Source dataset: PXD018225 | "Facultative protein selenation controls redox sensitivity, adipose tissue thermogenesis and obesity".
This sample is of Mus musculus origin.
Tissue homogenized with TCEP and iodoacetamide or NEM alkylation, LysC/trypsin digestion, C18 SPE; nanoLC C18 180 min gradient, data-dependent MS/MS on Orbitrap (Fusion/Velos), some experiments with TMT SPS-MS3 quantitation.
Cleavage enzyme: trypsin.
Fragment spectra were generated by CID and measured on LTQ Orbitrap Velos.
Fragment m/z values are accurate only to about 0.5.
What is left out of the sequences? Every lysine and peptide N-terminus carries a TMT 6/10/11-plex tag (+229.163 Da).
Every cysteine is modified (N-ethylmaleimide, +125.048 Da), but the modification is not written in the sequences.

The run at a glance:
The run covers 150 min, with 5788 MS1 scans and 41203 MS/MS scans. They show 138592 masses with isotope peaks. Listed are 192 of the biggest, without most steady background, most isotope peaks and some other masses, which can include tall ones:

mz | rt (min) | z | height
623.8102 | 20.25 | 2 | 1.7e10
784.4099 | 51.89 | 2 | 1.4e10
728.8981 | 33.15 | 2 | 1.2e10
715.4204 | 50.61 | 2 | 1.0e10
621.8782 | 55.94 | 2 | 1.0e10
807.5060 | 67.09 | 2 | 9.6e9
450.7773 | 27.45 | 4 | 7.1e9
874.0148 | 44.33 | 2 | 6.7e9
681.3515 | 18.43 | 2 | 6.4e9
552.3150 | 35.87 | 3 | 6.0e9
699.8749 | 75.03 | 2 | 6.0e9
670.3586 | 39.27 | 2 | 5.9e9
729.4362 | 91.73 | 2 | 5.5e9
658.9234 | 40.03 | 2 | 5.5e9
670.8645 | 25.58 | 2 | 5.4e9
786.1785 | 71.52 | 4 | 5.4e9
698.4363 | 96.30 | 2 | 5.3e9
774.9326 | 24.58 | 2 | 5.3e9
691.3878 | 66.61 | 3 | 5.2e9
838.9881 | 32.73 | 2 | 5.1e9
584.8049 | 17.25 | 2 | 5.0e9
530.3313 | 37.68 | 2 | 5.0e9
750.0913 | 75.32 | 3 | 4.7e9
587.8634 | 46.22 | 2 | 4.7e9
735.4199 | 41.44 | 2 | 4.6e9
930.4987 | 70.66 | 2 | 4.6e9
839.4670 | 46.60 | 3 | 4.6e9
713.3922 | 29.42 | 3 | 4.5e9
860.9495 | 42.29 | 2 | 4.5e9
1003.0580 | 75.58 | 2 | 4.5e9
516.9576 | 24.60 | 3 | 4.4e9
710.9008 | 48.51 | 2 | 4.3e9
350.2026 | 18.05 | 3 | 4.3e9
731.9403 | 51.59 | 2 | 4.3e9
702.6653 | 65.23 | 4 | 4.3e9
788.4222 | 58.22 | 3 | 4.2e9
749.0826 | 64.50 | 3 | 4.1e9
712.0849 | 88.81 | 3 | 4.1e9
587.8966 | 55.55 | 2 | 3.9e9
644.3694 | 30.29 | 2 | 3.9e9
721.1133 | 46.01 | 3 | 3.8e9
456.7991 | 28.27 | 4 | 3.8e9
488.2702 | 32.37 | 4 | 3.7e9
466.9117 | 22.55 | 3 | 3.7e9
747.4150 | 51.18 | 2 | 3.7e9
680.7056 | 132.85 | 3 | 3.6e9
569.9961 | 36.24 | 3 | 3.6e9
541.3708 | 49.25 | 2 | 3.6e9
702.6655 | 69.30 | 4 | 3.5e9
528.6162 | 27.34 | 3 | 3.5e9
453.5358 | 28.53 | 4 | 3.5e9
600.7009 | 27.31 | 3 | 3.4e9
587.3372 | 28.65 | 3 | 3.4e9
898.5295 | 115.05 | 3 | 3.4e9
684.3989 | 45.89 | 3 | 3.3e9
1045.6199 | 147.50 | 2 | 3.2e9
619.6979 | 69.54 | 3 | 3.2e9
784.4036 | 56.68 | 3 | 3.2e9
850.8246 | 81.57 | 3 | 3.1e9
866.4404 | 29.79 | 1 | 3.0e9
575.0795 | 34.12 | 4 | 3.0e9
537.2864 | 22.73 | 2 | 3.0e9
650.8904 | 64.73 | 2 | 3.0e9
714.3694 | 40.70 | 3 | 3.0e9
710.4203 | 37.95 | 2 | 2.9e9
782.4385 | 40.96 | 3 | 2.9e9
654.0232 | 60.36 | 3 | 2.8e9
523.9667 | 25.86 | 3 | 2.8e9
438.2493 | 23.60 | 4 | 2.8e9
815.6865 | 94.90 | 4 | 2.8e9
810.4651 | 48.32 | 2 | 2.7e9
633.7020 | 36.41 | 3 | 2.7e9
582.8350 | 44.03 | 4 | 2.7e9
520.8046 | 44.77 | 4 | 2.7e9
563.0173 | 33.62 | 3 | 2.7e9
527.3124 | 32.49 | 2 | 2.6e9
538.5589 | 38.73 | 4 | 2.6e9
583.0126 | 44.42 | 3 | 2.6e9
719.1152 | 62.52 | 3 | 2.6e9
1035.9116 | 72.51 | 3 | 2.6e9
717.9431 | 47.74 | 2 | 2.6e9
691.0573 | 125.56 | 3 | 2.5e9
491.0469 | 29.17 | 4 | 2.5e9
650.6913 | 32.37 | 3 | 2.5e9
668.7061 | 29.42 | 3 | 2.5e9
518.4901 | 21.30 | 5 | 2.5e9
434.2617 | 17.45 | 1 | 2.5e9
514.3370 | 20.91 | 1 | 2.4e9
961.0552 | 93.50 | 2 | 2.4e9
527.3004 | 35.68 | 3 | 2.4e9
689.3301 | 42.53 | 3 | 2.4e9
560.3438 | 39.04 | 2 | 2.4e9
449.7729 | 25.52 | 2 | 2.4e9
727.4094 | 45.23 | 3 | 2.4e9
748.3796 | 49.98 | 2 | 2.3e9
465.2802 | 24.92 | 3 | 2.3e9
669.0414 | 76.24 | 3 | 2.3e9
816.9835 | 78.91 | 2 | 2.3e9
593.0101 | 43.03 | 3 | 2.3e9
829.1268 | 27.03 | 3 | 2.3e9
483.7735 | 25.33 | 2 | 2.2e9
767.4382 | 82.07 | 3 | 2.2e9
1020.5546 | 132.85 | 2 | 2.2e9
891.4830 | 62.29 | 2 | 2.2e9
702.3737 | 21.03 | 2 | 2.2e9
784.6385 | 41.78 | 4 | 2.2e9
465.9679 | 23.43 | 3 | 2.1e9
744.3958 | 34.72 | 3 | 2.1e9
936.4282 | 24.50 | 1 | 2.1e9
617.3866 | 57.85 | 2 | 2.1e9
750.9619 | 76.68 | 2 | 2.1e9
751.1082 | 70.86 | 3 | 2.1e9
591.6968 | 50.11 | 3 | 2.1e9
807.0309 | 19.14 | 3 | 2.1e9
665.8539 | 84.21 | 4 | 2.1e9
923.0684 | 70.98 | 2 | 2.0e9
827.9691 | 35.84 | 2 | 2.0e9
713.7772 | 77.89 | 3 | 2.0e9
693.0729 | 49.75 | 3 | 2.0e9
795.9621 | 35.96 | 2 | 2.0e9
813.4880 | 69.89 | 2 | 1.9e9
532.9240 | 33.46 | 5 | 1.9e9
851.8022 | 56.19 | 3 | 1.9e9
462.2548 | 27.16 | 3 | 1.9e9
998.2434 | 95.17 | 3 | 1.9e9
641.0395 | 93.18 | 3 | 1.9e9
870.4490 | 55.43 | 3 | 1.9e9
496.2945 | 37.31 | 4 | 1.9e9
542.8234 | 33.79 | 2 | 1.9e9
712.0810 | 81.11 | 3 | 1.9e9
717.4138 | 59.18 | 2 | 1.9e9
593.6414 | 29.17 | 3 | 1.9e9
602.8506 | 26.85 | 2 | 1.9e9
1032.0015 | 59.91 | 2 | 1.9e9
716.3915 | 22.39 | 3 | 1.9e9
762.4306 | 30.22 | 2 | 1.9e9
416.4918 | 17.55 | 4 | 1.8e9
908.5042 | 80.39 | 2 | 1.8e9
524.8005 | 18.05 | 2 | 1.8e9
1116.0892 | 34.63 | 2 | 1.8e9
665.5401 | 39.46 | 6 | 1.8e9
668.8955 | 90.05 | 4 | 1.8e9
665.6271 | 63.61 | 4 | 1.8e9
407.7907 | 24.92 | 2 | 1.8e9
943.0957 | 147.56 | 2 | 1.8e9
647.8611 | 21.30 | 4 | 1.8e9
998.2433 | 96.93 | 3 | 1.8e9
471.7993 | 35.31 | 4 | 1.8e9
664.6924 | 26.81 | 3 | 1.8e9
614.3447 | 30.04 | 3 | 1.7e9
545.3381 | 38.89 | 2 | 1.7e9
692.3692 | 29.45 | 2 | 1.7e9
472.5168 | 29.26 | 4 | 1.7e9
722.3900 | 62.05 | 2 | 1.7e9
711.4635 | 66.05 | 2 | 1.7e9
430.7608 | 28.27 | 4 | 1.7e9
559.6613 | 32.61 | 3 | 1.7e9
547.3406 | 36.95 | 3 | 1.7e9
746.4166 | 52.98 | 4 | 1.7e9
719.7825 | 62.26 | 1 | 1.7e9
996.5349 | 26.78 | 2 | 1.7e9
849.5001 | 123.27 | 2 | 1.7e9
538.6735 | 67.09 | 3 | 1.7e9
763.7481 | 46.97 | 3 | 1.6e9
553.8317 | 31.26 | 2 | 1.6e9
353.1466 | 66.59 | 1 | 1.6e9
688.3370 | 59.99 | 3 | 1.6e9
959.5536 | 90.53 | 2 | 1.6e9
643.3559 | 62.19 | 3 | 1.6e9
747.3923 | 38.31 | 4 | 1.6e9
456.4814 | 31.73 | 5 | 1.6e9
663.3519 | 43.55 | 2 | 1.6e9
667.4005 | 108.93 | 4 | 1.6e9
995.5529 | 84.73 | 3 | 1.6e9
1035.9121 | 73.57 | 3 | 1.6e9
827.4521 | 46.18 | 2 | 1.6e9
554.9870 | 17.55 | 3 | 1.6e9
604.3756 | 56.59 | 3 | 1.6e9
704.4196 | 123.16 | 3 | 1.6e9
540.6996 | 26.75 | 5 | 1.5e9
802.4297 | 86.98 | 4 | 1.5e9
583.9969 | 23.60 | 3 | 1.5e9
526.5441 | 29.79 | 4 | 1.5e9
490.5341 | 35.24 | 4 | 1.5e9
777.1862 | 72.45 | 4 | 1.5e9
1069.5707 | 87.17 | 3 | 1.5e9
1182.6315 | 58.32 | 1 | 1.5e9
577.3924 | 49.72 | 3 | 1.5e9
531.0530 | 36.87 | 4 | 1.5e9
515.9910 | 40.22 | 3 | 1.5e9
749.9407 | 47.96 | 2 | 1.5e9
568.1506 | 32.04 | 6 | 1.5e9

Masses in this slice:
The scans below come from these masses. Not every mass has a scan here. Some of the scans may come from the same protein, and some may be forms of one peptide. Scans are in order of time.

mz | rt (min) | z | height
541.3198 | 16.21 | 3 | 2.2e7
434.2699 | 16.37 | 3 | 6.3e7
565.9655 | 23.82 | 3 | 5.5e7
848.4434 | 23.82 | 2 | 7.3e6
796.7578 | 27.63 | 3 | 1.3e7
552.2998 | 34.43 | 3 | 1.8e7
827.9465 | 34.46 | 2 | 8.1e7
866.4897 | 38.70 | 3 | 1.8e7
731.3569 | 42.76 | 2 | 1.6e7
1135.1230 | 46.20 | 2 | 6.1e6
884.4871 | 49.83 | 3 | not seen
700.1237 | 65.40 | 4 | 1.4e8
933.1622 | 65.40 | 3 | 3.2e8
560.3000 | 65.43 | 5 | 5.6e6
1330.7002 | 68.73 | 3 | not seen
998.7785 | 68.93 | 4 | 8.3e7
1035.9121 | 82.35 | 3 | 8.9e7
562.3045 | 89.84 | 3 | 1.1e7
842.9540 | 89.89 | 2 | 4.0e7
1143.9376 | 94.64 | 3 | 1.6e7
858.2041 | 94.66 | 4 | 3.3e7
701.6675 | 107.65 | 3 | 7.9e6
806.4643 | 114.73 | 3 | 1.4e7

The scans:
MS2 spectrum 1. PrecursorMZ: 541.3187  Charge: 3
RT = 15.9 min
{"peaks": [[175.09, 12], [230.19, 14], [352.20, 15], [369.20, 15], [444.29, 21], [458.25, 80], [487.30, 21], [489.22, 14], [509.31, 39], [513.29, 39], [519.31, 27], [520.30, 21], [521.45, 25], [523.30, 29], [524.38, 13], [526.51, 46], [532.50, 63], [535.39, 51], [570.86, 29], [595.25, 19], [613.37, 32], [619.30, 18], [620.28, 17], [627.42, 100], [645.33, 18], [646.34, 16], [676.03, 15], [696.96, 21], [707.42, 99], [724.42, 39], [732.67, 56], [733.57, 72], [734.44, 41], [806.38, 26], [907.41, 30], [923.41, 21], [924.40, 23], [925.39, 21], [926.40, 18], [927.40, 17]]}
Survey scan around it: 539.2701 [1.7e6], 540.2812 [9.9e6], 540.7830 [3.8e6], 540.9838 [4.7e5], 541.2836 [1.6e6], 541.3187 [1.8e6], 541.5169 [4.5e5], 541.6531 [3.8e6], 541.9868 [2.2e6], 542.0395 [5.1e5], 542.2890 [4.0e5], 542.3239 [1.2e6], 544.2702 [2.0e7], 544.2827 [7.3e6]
Suggested sequence: TNSLNRPGALPPR
Conf.: near certain
Other candidates: n/a
Protein: SH3 domain-containing kinase-binding protein 1 (Sh3kbp1, Q8R550)
Explained peaks: y1 at 175.09; y3-NH3 at 352.20; y3 at 369.20; b6(2+) at 458.25; y9(2+) at 489.22; b8-H2O(2+) at 526.51; b3 at 532.50; b9(2+) at 570.86; b10(2+) at 627.42; b4 at 645.33; b11(2+) at 676.03; y7 at 707.42; b12(2+) at 724.42

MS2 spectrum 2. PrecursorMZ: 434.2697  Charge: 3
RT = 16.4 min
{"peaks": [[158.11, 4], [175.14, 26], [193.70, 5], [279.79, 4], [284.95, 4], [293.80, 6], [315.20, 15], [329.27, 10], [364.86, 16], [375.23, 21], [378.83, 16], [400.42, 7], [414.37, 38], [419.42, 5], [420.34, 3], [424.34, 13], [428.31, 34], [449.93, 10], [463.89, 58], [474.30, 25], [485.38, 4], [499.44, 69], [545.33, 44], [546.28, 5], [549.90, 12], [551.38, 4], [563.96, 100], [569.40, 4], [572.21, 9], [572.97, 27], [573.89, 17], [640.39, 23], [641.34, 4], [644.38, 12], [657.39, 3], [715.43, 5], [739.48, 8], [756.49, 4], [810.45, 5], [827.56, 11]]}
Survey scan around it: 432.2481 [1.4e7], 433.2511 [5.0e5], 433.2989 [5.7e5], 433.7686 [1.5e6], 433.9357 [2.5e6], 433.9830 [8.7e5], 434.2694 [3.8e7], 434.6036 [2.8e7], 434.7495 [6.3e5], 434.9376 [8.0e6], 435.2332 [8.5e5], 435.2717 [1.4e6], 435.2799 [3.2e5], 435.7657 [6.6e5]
Suggested sequence: RISAVAVAER
Conf.: near certain
Other candidates: n/a
Protein: ATP-dependent RNA helicase A (Dhx9, O70133)
Explained peaks: y1-NH3 at 158.11; y1 at 175.14; b1(2+) at 193.70; b3(2+) at 293.80; b4(2+) at 329.27; y3 at 375.23; b5(2+) at 378.83; b6(2+) at 414.37; prec-H2O(3+) at 428.31; b7(2+) at 463.89; y4 at 474.30; b8(2+) or b2 at 499.44; y5 at 545.33; y5 M+1 at 546.28; b9(2+) at 563.96; b3-NH3 at 569.40; b4-NH3 at 640.39; b4-NH3 M+1 at 641.34; y6 at 644.38; b4 at 657.39; y7 at 715.43; b5-NH3 at 739.48; b5 at 756.49; b6 at 827.56

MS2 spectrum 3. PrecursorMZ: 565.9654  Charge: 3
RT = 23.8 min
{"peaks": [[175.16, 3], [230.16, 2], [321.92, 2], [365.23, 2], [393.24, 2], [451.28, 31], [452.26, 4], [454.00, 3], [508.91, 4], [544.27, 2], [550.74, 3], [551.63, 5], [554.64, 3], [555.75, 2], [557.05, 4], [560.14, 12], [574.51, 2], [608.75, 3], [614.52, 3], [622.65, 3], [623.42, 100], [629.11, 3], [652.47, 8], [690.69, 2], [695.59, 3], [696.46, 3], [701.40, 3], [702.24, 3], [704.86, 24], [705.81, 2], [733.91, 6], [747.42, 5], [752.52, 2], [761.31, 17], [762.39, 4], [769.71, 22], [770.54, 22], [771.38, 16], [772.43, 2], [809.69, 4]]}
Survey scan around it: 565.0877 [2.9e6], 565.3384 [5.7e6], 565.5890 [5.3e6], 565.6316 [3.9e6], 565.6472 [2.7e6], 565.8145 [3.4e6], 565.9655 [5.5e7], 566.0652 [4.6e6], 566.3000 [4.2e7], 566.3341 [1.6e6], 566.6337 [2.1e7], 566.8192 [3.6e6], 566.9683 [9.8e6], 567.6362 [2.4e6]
Suggested sequence: YSEEGGLINESLR
Conf.: very likely
Other candidates: n/a
Protein: Transient receptor potential cation channel subfamily M member 3 (Trpm3, J9SQF3)
Explained peaks: y1 at 175.16; a1 at 365.23; b1 at 393.24; y8(2+) at 451.28; y10(2+) at 544.27; prec-H2O(3+) at 560.14; y11(2+) at 608.75; y12(2+) or b10-H2O(2+) at 652.47; b11(2+) at 704.86; b12(2+) at 761.31

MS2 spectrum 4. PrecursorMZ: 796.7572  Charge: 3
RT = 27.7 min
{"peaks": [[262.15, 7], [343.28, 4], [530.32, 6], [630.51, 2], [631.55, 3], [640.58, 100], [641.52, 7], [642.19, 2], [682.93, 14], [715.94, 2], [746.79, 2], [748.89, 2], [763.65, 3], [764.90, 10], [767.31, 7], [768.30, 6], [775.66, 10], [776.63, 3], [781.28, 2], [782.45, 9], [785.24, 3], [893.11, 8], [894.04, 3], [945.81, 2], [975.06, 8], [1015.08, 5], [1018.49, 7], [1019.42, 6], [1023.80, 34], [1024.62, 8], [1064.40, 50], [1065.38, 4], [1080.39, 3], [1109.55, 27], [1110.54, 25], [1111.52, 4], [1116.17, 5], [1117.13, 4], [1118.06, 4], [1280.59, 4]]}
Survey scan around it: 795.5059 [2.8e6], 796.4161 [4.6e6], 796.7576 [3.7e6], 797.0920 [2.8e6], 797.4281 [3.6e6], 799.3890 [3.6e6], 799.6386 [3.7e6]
Suggested sequence: LPPATSTPDPSKTEMDSR
Conf.: very likely
Other candidates: n/a
Protein: SH3 domain-containing kinase-binding protein 1 (Sh3kbp1, Q8R550)
Explained peaks: y2 at 262.15; b1 at 343.28; y9(2+) at 640.58; y17(3+) at 682.93; y16(2+) at 975.06; y17(2+) at 1023.80; b16(2+) at 1064.40; b9 at 1109.55

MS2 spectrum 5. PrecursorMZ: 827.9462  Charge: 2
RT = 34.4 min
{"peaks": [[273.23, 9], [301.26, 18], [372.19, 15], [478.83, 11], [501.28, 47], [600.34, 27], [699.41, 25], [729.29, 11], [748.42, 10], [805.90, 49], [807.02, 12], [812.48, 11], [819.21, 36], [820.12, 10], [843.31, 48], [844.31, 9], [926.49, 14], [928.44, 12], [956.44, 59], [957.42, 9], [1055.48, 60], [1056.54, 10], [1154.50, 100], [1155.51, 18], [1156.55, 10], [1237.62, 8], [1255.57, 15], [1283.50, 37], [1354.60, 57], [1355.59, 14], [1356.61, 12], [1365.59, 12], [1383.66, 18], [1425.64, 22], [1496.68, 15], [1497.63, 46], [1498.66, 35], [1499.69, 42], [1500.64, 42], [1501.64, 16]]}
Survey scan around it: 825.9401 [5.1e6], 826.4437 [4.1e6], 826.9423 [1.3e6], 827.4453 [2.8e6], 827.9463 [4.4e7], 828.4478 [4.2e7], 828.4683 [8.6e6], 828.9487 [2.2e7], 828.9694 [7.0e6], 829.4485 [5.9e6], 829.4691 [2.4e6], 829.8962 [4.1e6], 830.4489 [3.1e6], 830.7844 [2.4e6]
Suggested sequence: AAECNIVVTQPR
Conf.: near certain
Other candidates: n/a
Protein: ATP-dependent RNA helicase A (Dhx9, O70133)
Explained peaks: a1 at 273.23; b1 at 301.26; b2 at 372.19; b3 or y4 at 501.28; y5 at 600.34; y6 at 699.41; b4 at 729.29; y7 at 812.48; prec-H2O(2+) at 819.21; b5 at 843.31; b5 M+1 at 844.31; y8 at 926.49; a6 at 928.44; b6 at 956.44; b6 M+1 at 957.42; b7 at 1055.48; b7 M+1 at 1056.54; y9 at 1154.50; y9 M+1 at 1155.51; b9-H2O at 1237.62; b9 at 1255.57; y10 at 1283.50; y11 at 1354.60; y11 M+1 at 1355.59; b10-H2O at 1365.59; b10 at 1383.66

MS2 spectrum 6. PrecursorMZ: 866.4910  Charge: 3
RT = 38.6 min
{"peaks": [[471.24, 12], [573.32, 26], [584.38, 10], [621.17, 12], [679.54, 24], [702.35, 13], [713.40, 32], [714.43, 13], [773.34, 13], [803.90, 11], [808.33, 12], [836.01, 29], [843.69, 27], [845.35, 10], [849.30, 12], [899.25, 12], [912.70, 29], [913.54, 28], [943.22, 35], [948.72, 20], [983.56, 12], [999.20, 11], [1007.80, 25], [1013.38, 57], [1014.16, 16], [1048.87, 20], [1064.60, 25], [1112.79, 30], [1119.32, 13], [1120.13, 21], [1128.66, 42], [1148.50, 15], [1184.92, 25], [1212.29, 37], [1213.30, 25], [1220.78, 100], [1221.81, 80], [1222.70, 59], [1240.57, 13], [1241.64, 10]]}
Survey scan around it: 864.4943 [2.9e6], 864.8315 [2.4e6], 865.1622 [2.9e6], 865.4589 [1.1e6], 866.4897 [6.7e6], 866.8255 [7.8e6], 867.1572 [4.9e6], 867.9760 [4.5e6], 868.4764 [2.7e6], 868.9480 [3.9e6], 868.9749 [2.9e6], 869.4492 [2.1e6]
Suggested sequence: LQLEAQAQEVQKAEAQAQR
Conf.: near certain
Other candidates: n/a
Protein: Small ribosomal subunit protein mS26 (Mrps26, Q80ZS3)
Explained peaks: b2 at 471.24; y5 at 573.32; b3 at 584.38; b9(2+) or y9-H2O(2+) at 621.17; y10(2+) at 679.54; y6 at 702.35; b4 at 713.40; b4 M+1 at 714.43; y7 at 773.34; y12(2+) at 808.33; y13(2+) at 843.69; y15(2+) at 943.22; b13(2+) at 948.72; b7 at 983.56; y16(2+) at 1007.80; b14(2+) at 1013.38; b15(2+) at 1048.87; b16(2+) at 1112.79; y18-H2O(2+) at 1119.32; b17(2+) at 1148.50; b18(2+) at 1212.29; b9 at 1240.57; b9 M+1 at 1241.64

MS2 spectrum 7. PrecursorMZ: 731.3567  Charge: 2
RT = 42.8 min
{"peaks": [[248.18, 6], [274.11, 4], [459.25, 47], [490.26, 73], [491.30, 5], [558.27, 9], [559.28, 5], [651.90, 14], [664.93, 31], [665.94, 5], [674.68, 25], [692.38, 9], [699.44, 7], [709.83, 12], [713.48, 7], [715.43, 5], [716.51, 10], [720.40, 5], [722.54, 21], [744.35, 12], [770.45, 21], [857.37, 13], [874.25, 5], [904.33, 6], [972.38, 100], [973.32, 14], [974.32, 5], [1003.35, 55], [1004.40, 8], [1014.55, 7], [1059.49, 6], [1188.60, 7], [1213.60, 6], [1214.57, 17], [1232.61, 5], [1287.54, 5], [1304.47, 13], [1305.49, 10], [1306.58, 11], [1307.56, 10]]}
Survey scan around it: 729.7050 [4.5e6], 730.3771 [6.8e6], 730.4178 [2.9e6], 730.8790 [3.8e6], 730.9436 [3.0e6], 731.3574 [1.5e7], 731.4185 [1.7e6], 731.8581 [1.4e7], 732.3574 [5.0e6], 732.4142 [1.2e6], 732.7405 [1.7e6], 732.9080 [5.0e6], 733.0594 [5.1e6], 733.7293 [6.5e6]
Suggested sequence: GGDVWLDSCR
Conf.: near certain
Other candidates: n/a
Protein: Cell migration-inducing and hyaluronan-binding protein (Cemip, Q8BI06)
Explained peaks: b3 at 459.25; y3 at 490.26; y3 M+1 at 491.30; b4 at 558.27; prec-H2O(2+) at 722.54; b5 at 744.35; b6 at 857.37; y6 at 904.33; b7 at 972.38; b7 M+1 at 973.32; y7 at 1003.35; y7 M+1 at 1004.40; b8 at 1059.49; b9 at 1287.54

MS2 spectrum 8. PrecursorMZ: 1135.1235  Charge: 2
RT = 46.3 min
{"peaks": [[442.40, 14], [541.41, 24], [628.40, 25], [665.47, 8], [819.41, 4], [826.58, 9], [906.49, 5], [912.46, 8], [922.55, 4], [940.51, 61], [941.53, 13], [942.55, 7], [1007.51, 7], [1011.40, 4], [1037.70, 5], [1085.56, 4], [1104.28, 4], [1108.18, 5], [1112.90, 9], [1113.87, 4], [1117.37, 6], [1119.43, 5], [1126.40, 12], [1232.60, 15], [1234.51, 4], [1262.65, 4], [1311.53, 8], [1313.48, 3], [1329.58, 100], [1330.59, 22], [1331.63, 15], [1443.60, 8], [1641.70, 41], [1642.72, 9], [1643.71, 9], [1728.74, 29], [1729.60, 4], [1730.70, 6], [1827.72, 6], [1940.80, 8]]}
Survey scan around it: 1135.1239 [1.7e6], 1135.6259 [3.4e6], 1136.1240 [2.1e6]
Suggested sequence: VLVSPTNPPGATSSCQK
Conf.: near certain
Other candidates: n/a
Protein: General vesicular transport factor p115 (Uso1, Q9Z1Z0)
Explained peaks: b2 at 442.40; b3 at 541.41; b4 at 628.40; y10(2+) at 665.47; y4 at 819.41; b6 at 826.58; y5 at 906.49; a7 at 912.46; b7-H2O at 922.55; b7 at 940.51; b7 M+1 at 941.53; y6 at 1007.51; b8 at 1037.70; prec-H2O(2+) at 1126.40; y9 at 1232.60; b11 at 1262.65; y10-H2O at 1311.53; y10 at 1329.58; y10 M+1 at 1330.59; y11 at 1443.60; y13 at 1641.70; y13 M+1 at 1642.72; y14 at 1728.74; y14 M+1 at 1729.60; y15 at 1827.72; y16 at 1940.80

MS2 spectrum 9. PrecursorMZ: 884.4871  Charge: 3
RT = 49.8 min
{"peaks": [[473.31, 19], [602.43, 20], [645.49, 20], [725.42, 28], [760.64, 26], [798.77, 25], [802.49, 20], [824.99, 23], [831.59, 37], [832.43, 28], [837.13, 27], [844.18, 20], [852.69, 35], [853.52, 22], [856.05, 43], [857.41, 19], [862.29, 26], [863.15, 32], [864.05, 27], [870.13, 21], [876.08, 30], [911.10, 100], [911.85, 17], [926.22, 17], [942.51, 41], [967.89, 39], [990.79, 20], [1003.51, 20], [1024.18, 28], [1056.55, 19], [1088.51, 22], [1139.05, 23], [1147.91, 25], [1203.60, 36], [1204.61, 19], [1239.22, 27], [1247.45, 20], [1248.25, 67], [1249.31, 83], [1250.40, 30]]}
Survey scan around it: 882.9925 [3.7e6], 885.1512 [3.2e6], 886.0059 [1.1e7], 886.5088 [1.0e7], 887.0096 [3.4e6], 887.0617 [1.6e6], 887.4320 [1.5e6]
Suggested sequence: QQWEMKTEEGDLLQTK
Conf.: near certain
Other candidates: n/a
Protein: Structural maintenance of chromosomes protein 2 (Smc2, Q8CG48)
Explained peaks: b6(2+) at 645.49; b8(2+) at 760.64; b9(2+) at 824.99; y5 at 831.59; b11(2+) at 911.10; y12(2+) at 926.22; b12(2+) at 967.89; y13(2+) at 990.79; y7 at 1003.51; b13(2+) at 1024.18; b14(2+) at 1088.51; y15(2+) at 1147.91

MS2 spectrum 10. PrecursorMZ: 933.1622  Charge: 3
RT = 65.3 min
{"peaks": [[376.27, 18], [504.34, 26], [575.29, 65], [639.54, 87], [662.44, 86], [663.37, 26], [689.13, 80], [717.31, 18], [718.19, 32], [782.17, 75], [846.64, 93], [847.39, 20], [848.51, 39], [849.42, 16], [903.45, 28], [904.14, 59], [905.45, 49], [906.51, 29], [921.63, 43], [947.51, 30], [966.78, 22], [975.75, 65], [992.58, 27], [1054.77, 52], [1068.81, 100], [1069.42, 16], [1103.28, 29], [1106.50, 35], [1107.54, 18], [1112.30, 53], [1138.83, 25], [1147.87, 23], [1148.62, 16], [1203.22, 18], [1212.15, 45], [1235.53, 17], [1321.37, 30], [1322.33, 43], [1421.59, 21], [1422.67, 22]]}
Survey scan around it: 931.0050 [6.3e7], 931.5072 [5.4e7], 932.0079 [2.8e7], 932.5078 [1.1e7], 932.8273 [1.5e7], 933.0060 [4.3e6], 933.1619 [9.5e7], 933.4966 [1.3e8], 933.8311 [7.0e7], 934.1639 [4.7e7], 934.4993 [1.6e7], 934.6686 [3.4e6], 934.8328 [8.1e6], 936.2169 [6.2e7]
Suggested sequence: MKPWFEVGEENSGWSAQK
Conf.: near certain
Other candidates: n/a
Protein: General vesicular transport factor p115 (Uso1, Q9Z1Z0)
Explained peaks: y1 at 376.27; y2 at 504.34; y3 at 575.29; b6(2+) at 639.54; y4 at 662.44; y4 M+1 at 663.37; b7(2+) at 689.13; b8(2+) at 717.31; b9(2+) at 782.17; b10(2+) at 846.64; y5 at 848.51; y5 M+1 at 849.42; b11(2+) at 903.45; y6 at 905.45; y6 M+1 at 906.51; b13(2+) at 975.75; y7 at 992.58; b14(2+) at 1068.81; b15-H2O(2+) at 1103.28; y8 at 1106.50; y8 M+1 at 1107.54; b15(2+) at 1112.30; b16-H2O(2+) at 1138.83; b16(2+) at 1147.87; y9 at 1235.53; y11 at 1421.59; y11 M+1 at 1422.67

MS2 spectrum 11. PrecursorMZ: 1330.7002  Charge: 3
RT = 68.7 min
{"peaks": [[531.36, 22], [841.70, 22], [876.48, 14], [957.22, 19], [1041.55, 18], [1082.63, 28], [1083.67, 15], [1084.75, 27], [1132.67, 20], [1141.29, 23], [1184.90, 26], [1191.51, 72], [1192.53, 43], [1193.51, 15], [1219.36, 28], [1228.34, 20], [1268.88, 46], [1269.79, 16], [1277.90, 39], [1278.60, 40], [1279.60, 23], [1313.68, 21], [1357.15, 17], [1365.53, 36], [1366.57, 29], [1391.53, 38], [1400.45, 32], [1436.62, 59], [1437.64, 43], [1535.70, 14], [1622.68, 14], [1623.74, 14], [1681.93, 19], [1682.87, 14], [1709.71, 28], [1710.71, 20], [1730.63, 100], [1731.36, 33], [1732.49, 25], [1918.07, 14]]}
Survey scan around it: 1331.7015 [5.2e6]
Suggested sequence: TSLPPKPGTMAAASSGPASLSSVASSPMSSSLGTAGQR
Conf.: very likely
Other candidates: n/a
Protein: SH3 domain-containing kinase-binding protein 1 (Sh3kbp1, Q8R550)
Explained peaks: b3 at 531.36; b13(2+) at 841.70; y9 at 876.48; b16(2+) at 957.22; b18(2+) at 1041.55; b6 at 1082.63; b6 M+1 at 1083.67; b19(2+) at 1084.75; b20(2+) at 1141.29; b21(2+) at 1184.90; y12 at 1191.51; y12 M+1 at 1192.53; b22-H2O(2+) at 1219.36; b22(2+) at 1228.34; b23-H2O(2+) at 1268.88; b23(2+) at 1277.90; y13 at 1278.60; y13 M+1 at 1279.60; b24(2+) at 1313.68; b25(2+) at 1357.15; y14 at 1365.53; y14 M+1 at 1366.57; b26(2+) at 1400.45; y15 at 1436.62; y15 M+1 at 1437.64; y16 at 1535.70; y17 at 1622.68; y17 M+1 at 1623.74; b13 or y34(2+) at 1681.93; y18 at 1709.71; y18 M+1 at 1710.71; y35(2+) at 1730.63

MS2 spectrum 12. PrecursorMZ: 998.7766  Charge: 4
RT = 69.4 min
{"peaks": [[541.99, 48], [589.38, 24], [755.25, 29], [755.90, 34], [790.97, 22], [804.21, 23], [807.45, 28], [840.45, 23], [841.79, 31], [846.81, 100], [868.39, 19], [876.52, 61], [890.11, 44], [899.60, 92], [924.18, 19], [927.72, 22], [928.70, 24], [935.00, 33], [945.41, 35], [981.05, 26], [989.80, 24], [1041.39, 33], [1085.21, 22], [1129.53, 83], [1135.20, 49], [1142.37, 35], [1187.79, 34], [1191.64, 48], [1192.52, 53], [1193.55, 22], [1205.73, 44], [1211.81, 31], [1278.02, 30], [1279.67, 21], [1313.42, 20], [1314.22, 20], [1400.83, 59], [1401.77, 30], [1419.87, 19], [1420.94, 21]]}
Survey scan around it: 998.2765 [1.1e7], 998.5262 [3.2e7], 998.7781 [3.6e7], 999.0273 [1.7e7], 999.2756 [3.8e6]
Suggested sequence: TSLPPKPGTMAAASSGPASLSSVASSPMSSSLGTAGQR as its M+2 isotope
Conf.: toss-up
Other candidates: n/a
Protein: SH3 domain-containing kinase-binding protein 1 (Sh3kbp1, Q8R550), if the peptide is right
Explained peaks: b6(2+) at 541.99; y6 at 589.38; b13(2+) at 841.79; y9 at 876.52; b15(2+) at 928.70; b18(2+) at 1041.39; y12 at 1191.64; b23(2+) at 1278.02; b24(2+) at 1313.42

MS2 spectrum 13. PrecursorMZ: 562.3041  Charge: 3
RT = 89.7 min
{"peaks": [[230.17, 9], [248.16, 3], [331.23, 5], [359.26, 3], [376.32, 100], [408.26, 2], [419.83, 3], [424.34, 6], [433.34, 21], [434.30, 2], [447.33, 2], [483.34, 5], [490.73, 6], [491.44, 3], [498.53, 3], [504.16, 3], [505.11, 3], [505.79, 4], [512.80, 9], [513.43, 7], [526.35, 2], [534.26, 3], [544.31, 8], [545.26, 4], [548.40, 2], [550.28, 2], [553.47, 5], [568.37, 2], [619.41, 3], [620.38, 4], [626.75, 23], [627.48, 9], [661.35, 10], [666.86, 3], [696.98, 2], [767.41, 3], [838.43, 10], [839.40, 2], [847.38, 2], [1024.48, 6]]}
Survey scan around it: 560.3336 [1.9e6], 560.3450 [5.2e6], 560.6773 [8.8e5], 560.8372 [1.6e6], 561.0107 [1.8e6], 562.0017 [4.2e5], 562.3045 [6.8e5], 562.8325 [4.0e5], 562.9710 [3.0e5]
Suggested sequence: NFLYAWCGK
Conf.: near certain
Other candidates: n/a
Protein: ATP-dependent RNA helicase A (Dhx9, O70133)
Explained peaks: y3(2+) at 331.23; y1-NH3 at 359.26; y1 at 376.32; b5(2+) at 419.83; y4(2+) at 424.34; y2 at 433.34; y2 M+1 at 434.30; b6(2+) at 512.80; b7(2+) at 626.75; y3 at 661.35; b4 at 767.41; b5 at 838.43; b5 M+1 at 839.40; y4 at 847.38; b6 at 1024.48

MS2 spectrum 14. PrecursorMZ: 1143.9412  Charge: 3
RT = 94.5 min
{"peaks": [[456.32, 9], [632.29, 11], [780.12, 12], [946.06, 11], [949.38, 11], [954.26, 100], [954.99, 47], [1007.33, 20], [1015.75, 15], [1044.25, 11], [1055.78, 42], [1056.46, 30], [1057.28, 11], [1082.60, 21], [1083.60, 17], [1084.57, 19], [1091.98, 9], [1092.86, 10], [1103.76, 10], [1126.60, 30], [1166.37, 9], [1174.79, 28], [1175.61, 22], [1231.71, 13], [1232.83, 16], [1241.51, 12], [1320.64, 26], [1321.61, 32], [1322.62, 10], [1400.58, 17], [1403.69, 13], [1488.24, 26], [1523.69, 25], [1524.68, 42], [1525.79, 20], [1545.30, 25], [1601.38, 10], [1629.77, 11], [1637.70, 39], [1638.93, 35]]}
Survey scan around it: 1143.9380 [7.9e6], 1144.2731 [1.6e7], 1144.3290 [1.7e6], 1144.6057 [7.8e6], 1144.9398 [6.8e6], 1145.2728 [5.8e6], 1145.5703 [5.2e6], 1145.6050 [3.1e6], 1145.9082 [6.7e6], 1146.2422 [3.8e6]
Suggested sequence: LIGLCIDYYDGGKDGNSLTSEQQK
Conf.: very likely
Other candidates: n/a
Protein: Lysophospholipid acyltransferase 5 (Lpcat3, Q91V01)
Explained peaks: b2 at 456.32; y3 at 632.29; y6 at 949.38; y14(2+) at 954.26; b14(2+) at 1055.78; b7 at 1082.60; b7 M+1 at 1083.60; y16(2+) at 1092.86; y17(2+) at 1174.79; b18(2+) at 1241.51; y10 at 1320.64; b10 at 1523.69; b12 at 1637.70

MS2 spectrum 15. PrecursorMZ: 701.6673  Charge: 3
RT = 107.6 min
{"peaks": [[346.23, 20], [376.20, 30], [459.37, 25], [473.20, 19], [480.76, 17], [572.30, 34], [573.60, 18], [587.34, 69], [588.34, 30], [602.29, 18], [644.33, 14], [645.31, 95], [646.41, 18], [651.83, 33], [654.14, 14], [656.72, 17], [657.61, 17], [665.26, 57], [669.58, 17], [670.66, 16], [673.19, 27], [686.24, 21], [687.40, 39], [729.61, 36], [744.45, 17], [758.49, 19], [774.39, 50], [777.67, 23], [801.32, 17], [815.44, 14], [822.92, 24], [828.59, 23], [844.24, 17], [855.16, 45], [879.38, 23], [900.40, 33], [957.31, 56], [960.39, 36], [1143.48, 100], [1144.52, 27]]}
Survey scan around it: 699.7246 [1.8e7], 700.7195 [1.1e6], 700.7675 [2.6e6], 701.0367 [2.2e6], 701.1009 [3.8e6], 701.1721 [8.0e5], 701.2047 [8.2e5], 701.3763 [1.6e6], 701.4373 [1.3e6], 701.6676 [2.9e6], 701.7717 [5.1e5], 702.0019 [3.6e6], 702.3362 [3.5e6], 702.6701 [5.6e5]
Suggested sequence: DCIDVGWWEGELNGR
Conf.: near certain
Other candidates: n/a
Protein: SH3 domain-containing kinase-binding protein 1 (Sh3kbp1, Q8R550)
Explained peaks: y3 at 346.23; y4 at 459.37; y8(2+) at 480.76; b7(2+) at 572.30; y9(2+) at 573.60; y10(2+) at 602.29; y6 at 645.31; y6 M+1 at 646.41; y11(2+) at 651.83; b8(2+) at 665.26; b3 at 686.24; b9(2+) at 729.61; b10(2+) at 758.49; y7 at 774.39; b4 at 801.32; b11(2+) at 822.92; b12(2+) at 879.38; b5 at 900.40; b6 at 957.31; y8 at 960.39; b7 at 1143.48; b7 M+1 at 1144.52

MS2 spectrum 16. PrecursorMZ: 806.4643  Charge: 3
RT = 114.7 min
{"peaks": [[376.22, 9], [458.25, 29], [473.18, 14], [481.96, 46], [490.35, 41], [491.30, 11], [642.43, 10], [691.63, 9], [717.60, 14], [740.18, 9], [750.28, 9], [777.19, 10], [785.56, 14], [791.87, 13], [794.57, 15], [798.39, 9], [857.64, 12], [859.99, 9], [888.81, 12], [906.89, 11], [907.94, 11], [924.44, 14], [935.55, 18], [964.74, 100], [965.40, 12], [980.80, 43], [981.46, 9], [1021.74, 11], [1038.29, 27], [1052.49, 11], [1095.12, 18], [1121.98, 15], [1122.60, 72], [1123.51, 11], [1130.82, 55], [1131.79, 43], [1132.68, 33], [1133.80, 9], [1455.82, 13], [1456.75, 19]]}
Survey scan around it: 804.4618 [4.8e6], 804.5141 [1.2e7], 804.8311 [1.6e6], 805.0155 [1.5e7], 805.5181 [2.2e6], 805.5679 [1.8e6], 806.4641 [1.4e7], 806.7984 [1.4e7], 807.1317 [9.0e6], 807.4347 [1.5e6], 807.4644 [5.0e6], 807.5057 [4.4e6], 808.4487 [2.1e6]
Suggested sequence: IDLAGSALSGILDKDLSDR
Conf.: near certain
Other candidates: n/a
Protein: SH3 domain-containing kinase-binding protein 1 (Sh3kbp1, Q8R550)
Explained peaks: b2 at 458.25; y4-NH3 at 473.18; y6(2+) at 481.96; y4 at 490.35; y4 M+1 at 491.30; b4 at 642.43; b7 at 857.64; y14(2+) at 859.99; y15(2+) at 888.81; b14(2+) at 906.89; y16(2+) at 924.44; b15(2+) at 964.74; y17(2+) at 980.80; y18(2+) at 1038.29; b18(2+) at 1122.60; b13 at 1455.82

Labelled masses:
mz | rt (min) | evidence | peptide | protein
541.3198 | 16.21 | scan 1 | TNSLNRPGALPPR | Sh3kbp1
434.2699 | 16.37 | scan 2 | RISAVAVAER | Dhx9
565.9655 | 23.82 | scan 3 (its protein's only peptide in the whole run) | YSEEGGLINESLR | Trpm3 (rests on one peptide)
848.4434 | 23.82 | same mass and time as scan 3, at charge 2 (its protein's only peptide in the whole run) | YSEEGGLINESLR | Trpm3 (rests on one peptide)
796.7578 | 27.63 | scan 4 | LPPATSTPDPSKTEMDSR | Sh3kbp1
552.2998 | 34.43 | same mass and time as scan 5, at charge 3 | AAECNIVVTQPR | Dhx9
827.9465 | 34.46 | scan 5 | AAECNIVVTQPR | Dhx9
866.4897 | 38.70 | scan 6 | LQLEAQAQEVQKAEAQAQR | Mrps26
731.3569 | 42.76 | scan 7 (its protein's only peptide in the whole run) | GGDVWLDSCR | Cemip (rests on one peptide)
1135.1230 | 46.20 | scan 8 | VLVSPTNPPGATSSCQK | Uso1
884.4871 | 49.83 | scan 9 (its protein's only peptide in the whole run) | QQWEMKTEEGDLLQTK | Smc2 (rests on one peptide)
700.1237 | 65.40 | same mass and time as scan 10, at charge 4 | MKPWFEVGEENSGWSAQK | Uso1
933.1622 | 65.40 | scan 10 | MKPWFEVGEENSGWSAQK | Uso1
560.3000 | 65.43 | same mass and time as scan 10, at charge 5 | MKPWFEVGEENSGWSAQK | Uso1
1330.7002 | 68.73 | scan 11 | TSLPPKPGTMAAASSGPASLSSVASSPMSSSLGTAGQR | Sh3kbp1
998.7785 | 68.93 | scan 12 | TSLPPKPGTMAAASSGPASLSSVASSPMSSSLGTAGQR as its M+2 isotope (uncertain) | Sh3kbp1, if the peptide is right
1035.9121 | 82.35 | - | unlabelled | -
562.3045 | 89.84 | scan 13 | NFLYAWCGK | Dhx9
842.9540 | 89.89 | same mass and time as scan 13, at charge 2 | NFLYAWCGK | Dhx9
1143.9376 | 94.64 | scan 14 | LIGLCIDYYDGGKDGNSLTSEQQK | Lpcat3
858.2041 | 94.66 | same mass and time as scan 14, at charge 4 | LIGLCIDYYDGGKDGNSLTSEQQK | Lpcat3
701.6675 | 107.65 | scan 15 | DCIDVGWWEGELNGR | Sh3kbp1
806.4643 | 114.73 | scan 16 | IDLAGSALSGILDKDLSDR | Sh3kbp1

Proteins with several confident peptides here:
- Scans 1, 4, 11, 15 and 16: 5 peptides of SH3 domain-containing kinase-binding protein 1 (Sh3kbp1, Q8R550). These scans cover residues 292-309, 344-358, 452-464, 483-501 and 591-628 of its 709 residues. Scan 12 may belong here too.
- Scans 2, 5 and 13: 3 peptides of ATP-dependent RNA helicase A (Dhx9, O70133). These scans cover residues 6-14 and 437-458 of its 1380 residues.
- Scans 8 and 10: 2 peptides of General vesicular transport factor p115 (Uso1, Q9Z1Z0). These scans cover residues 259-276 and 289-305 of its 959 residues.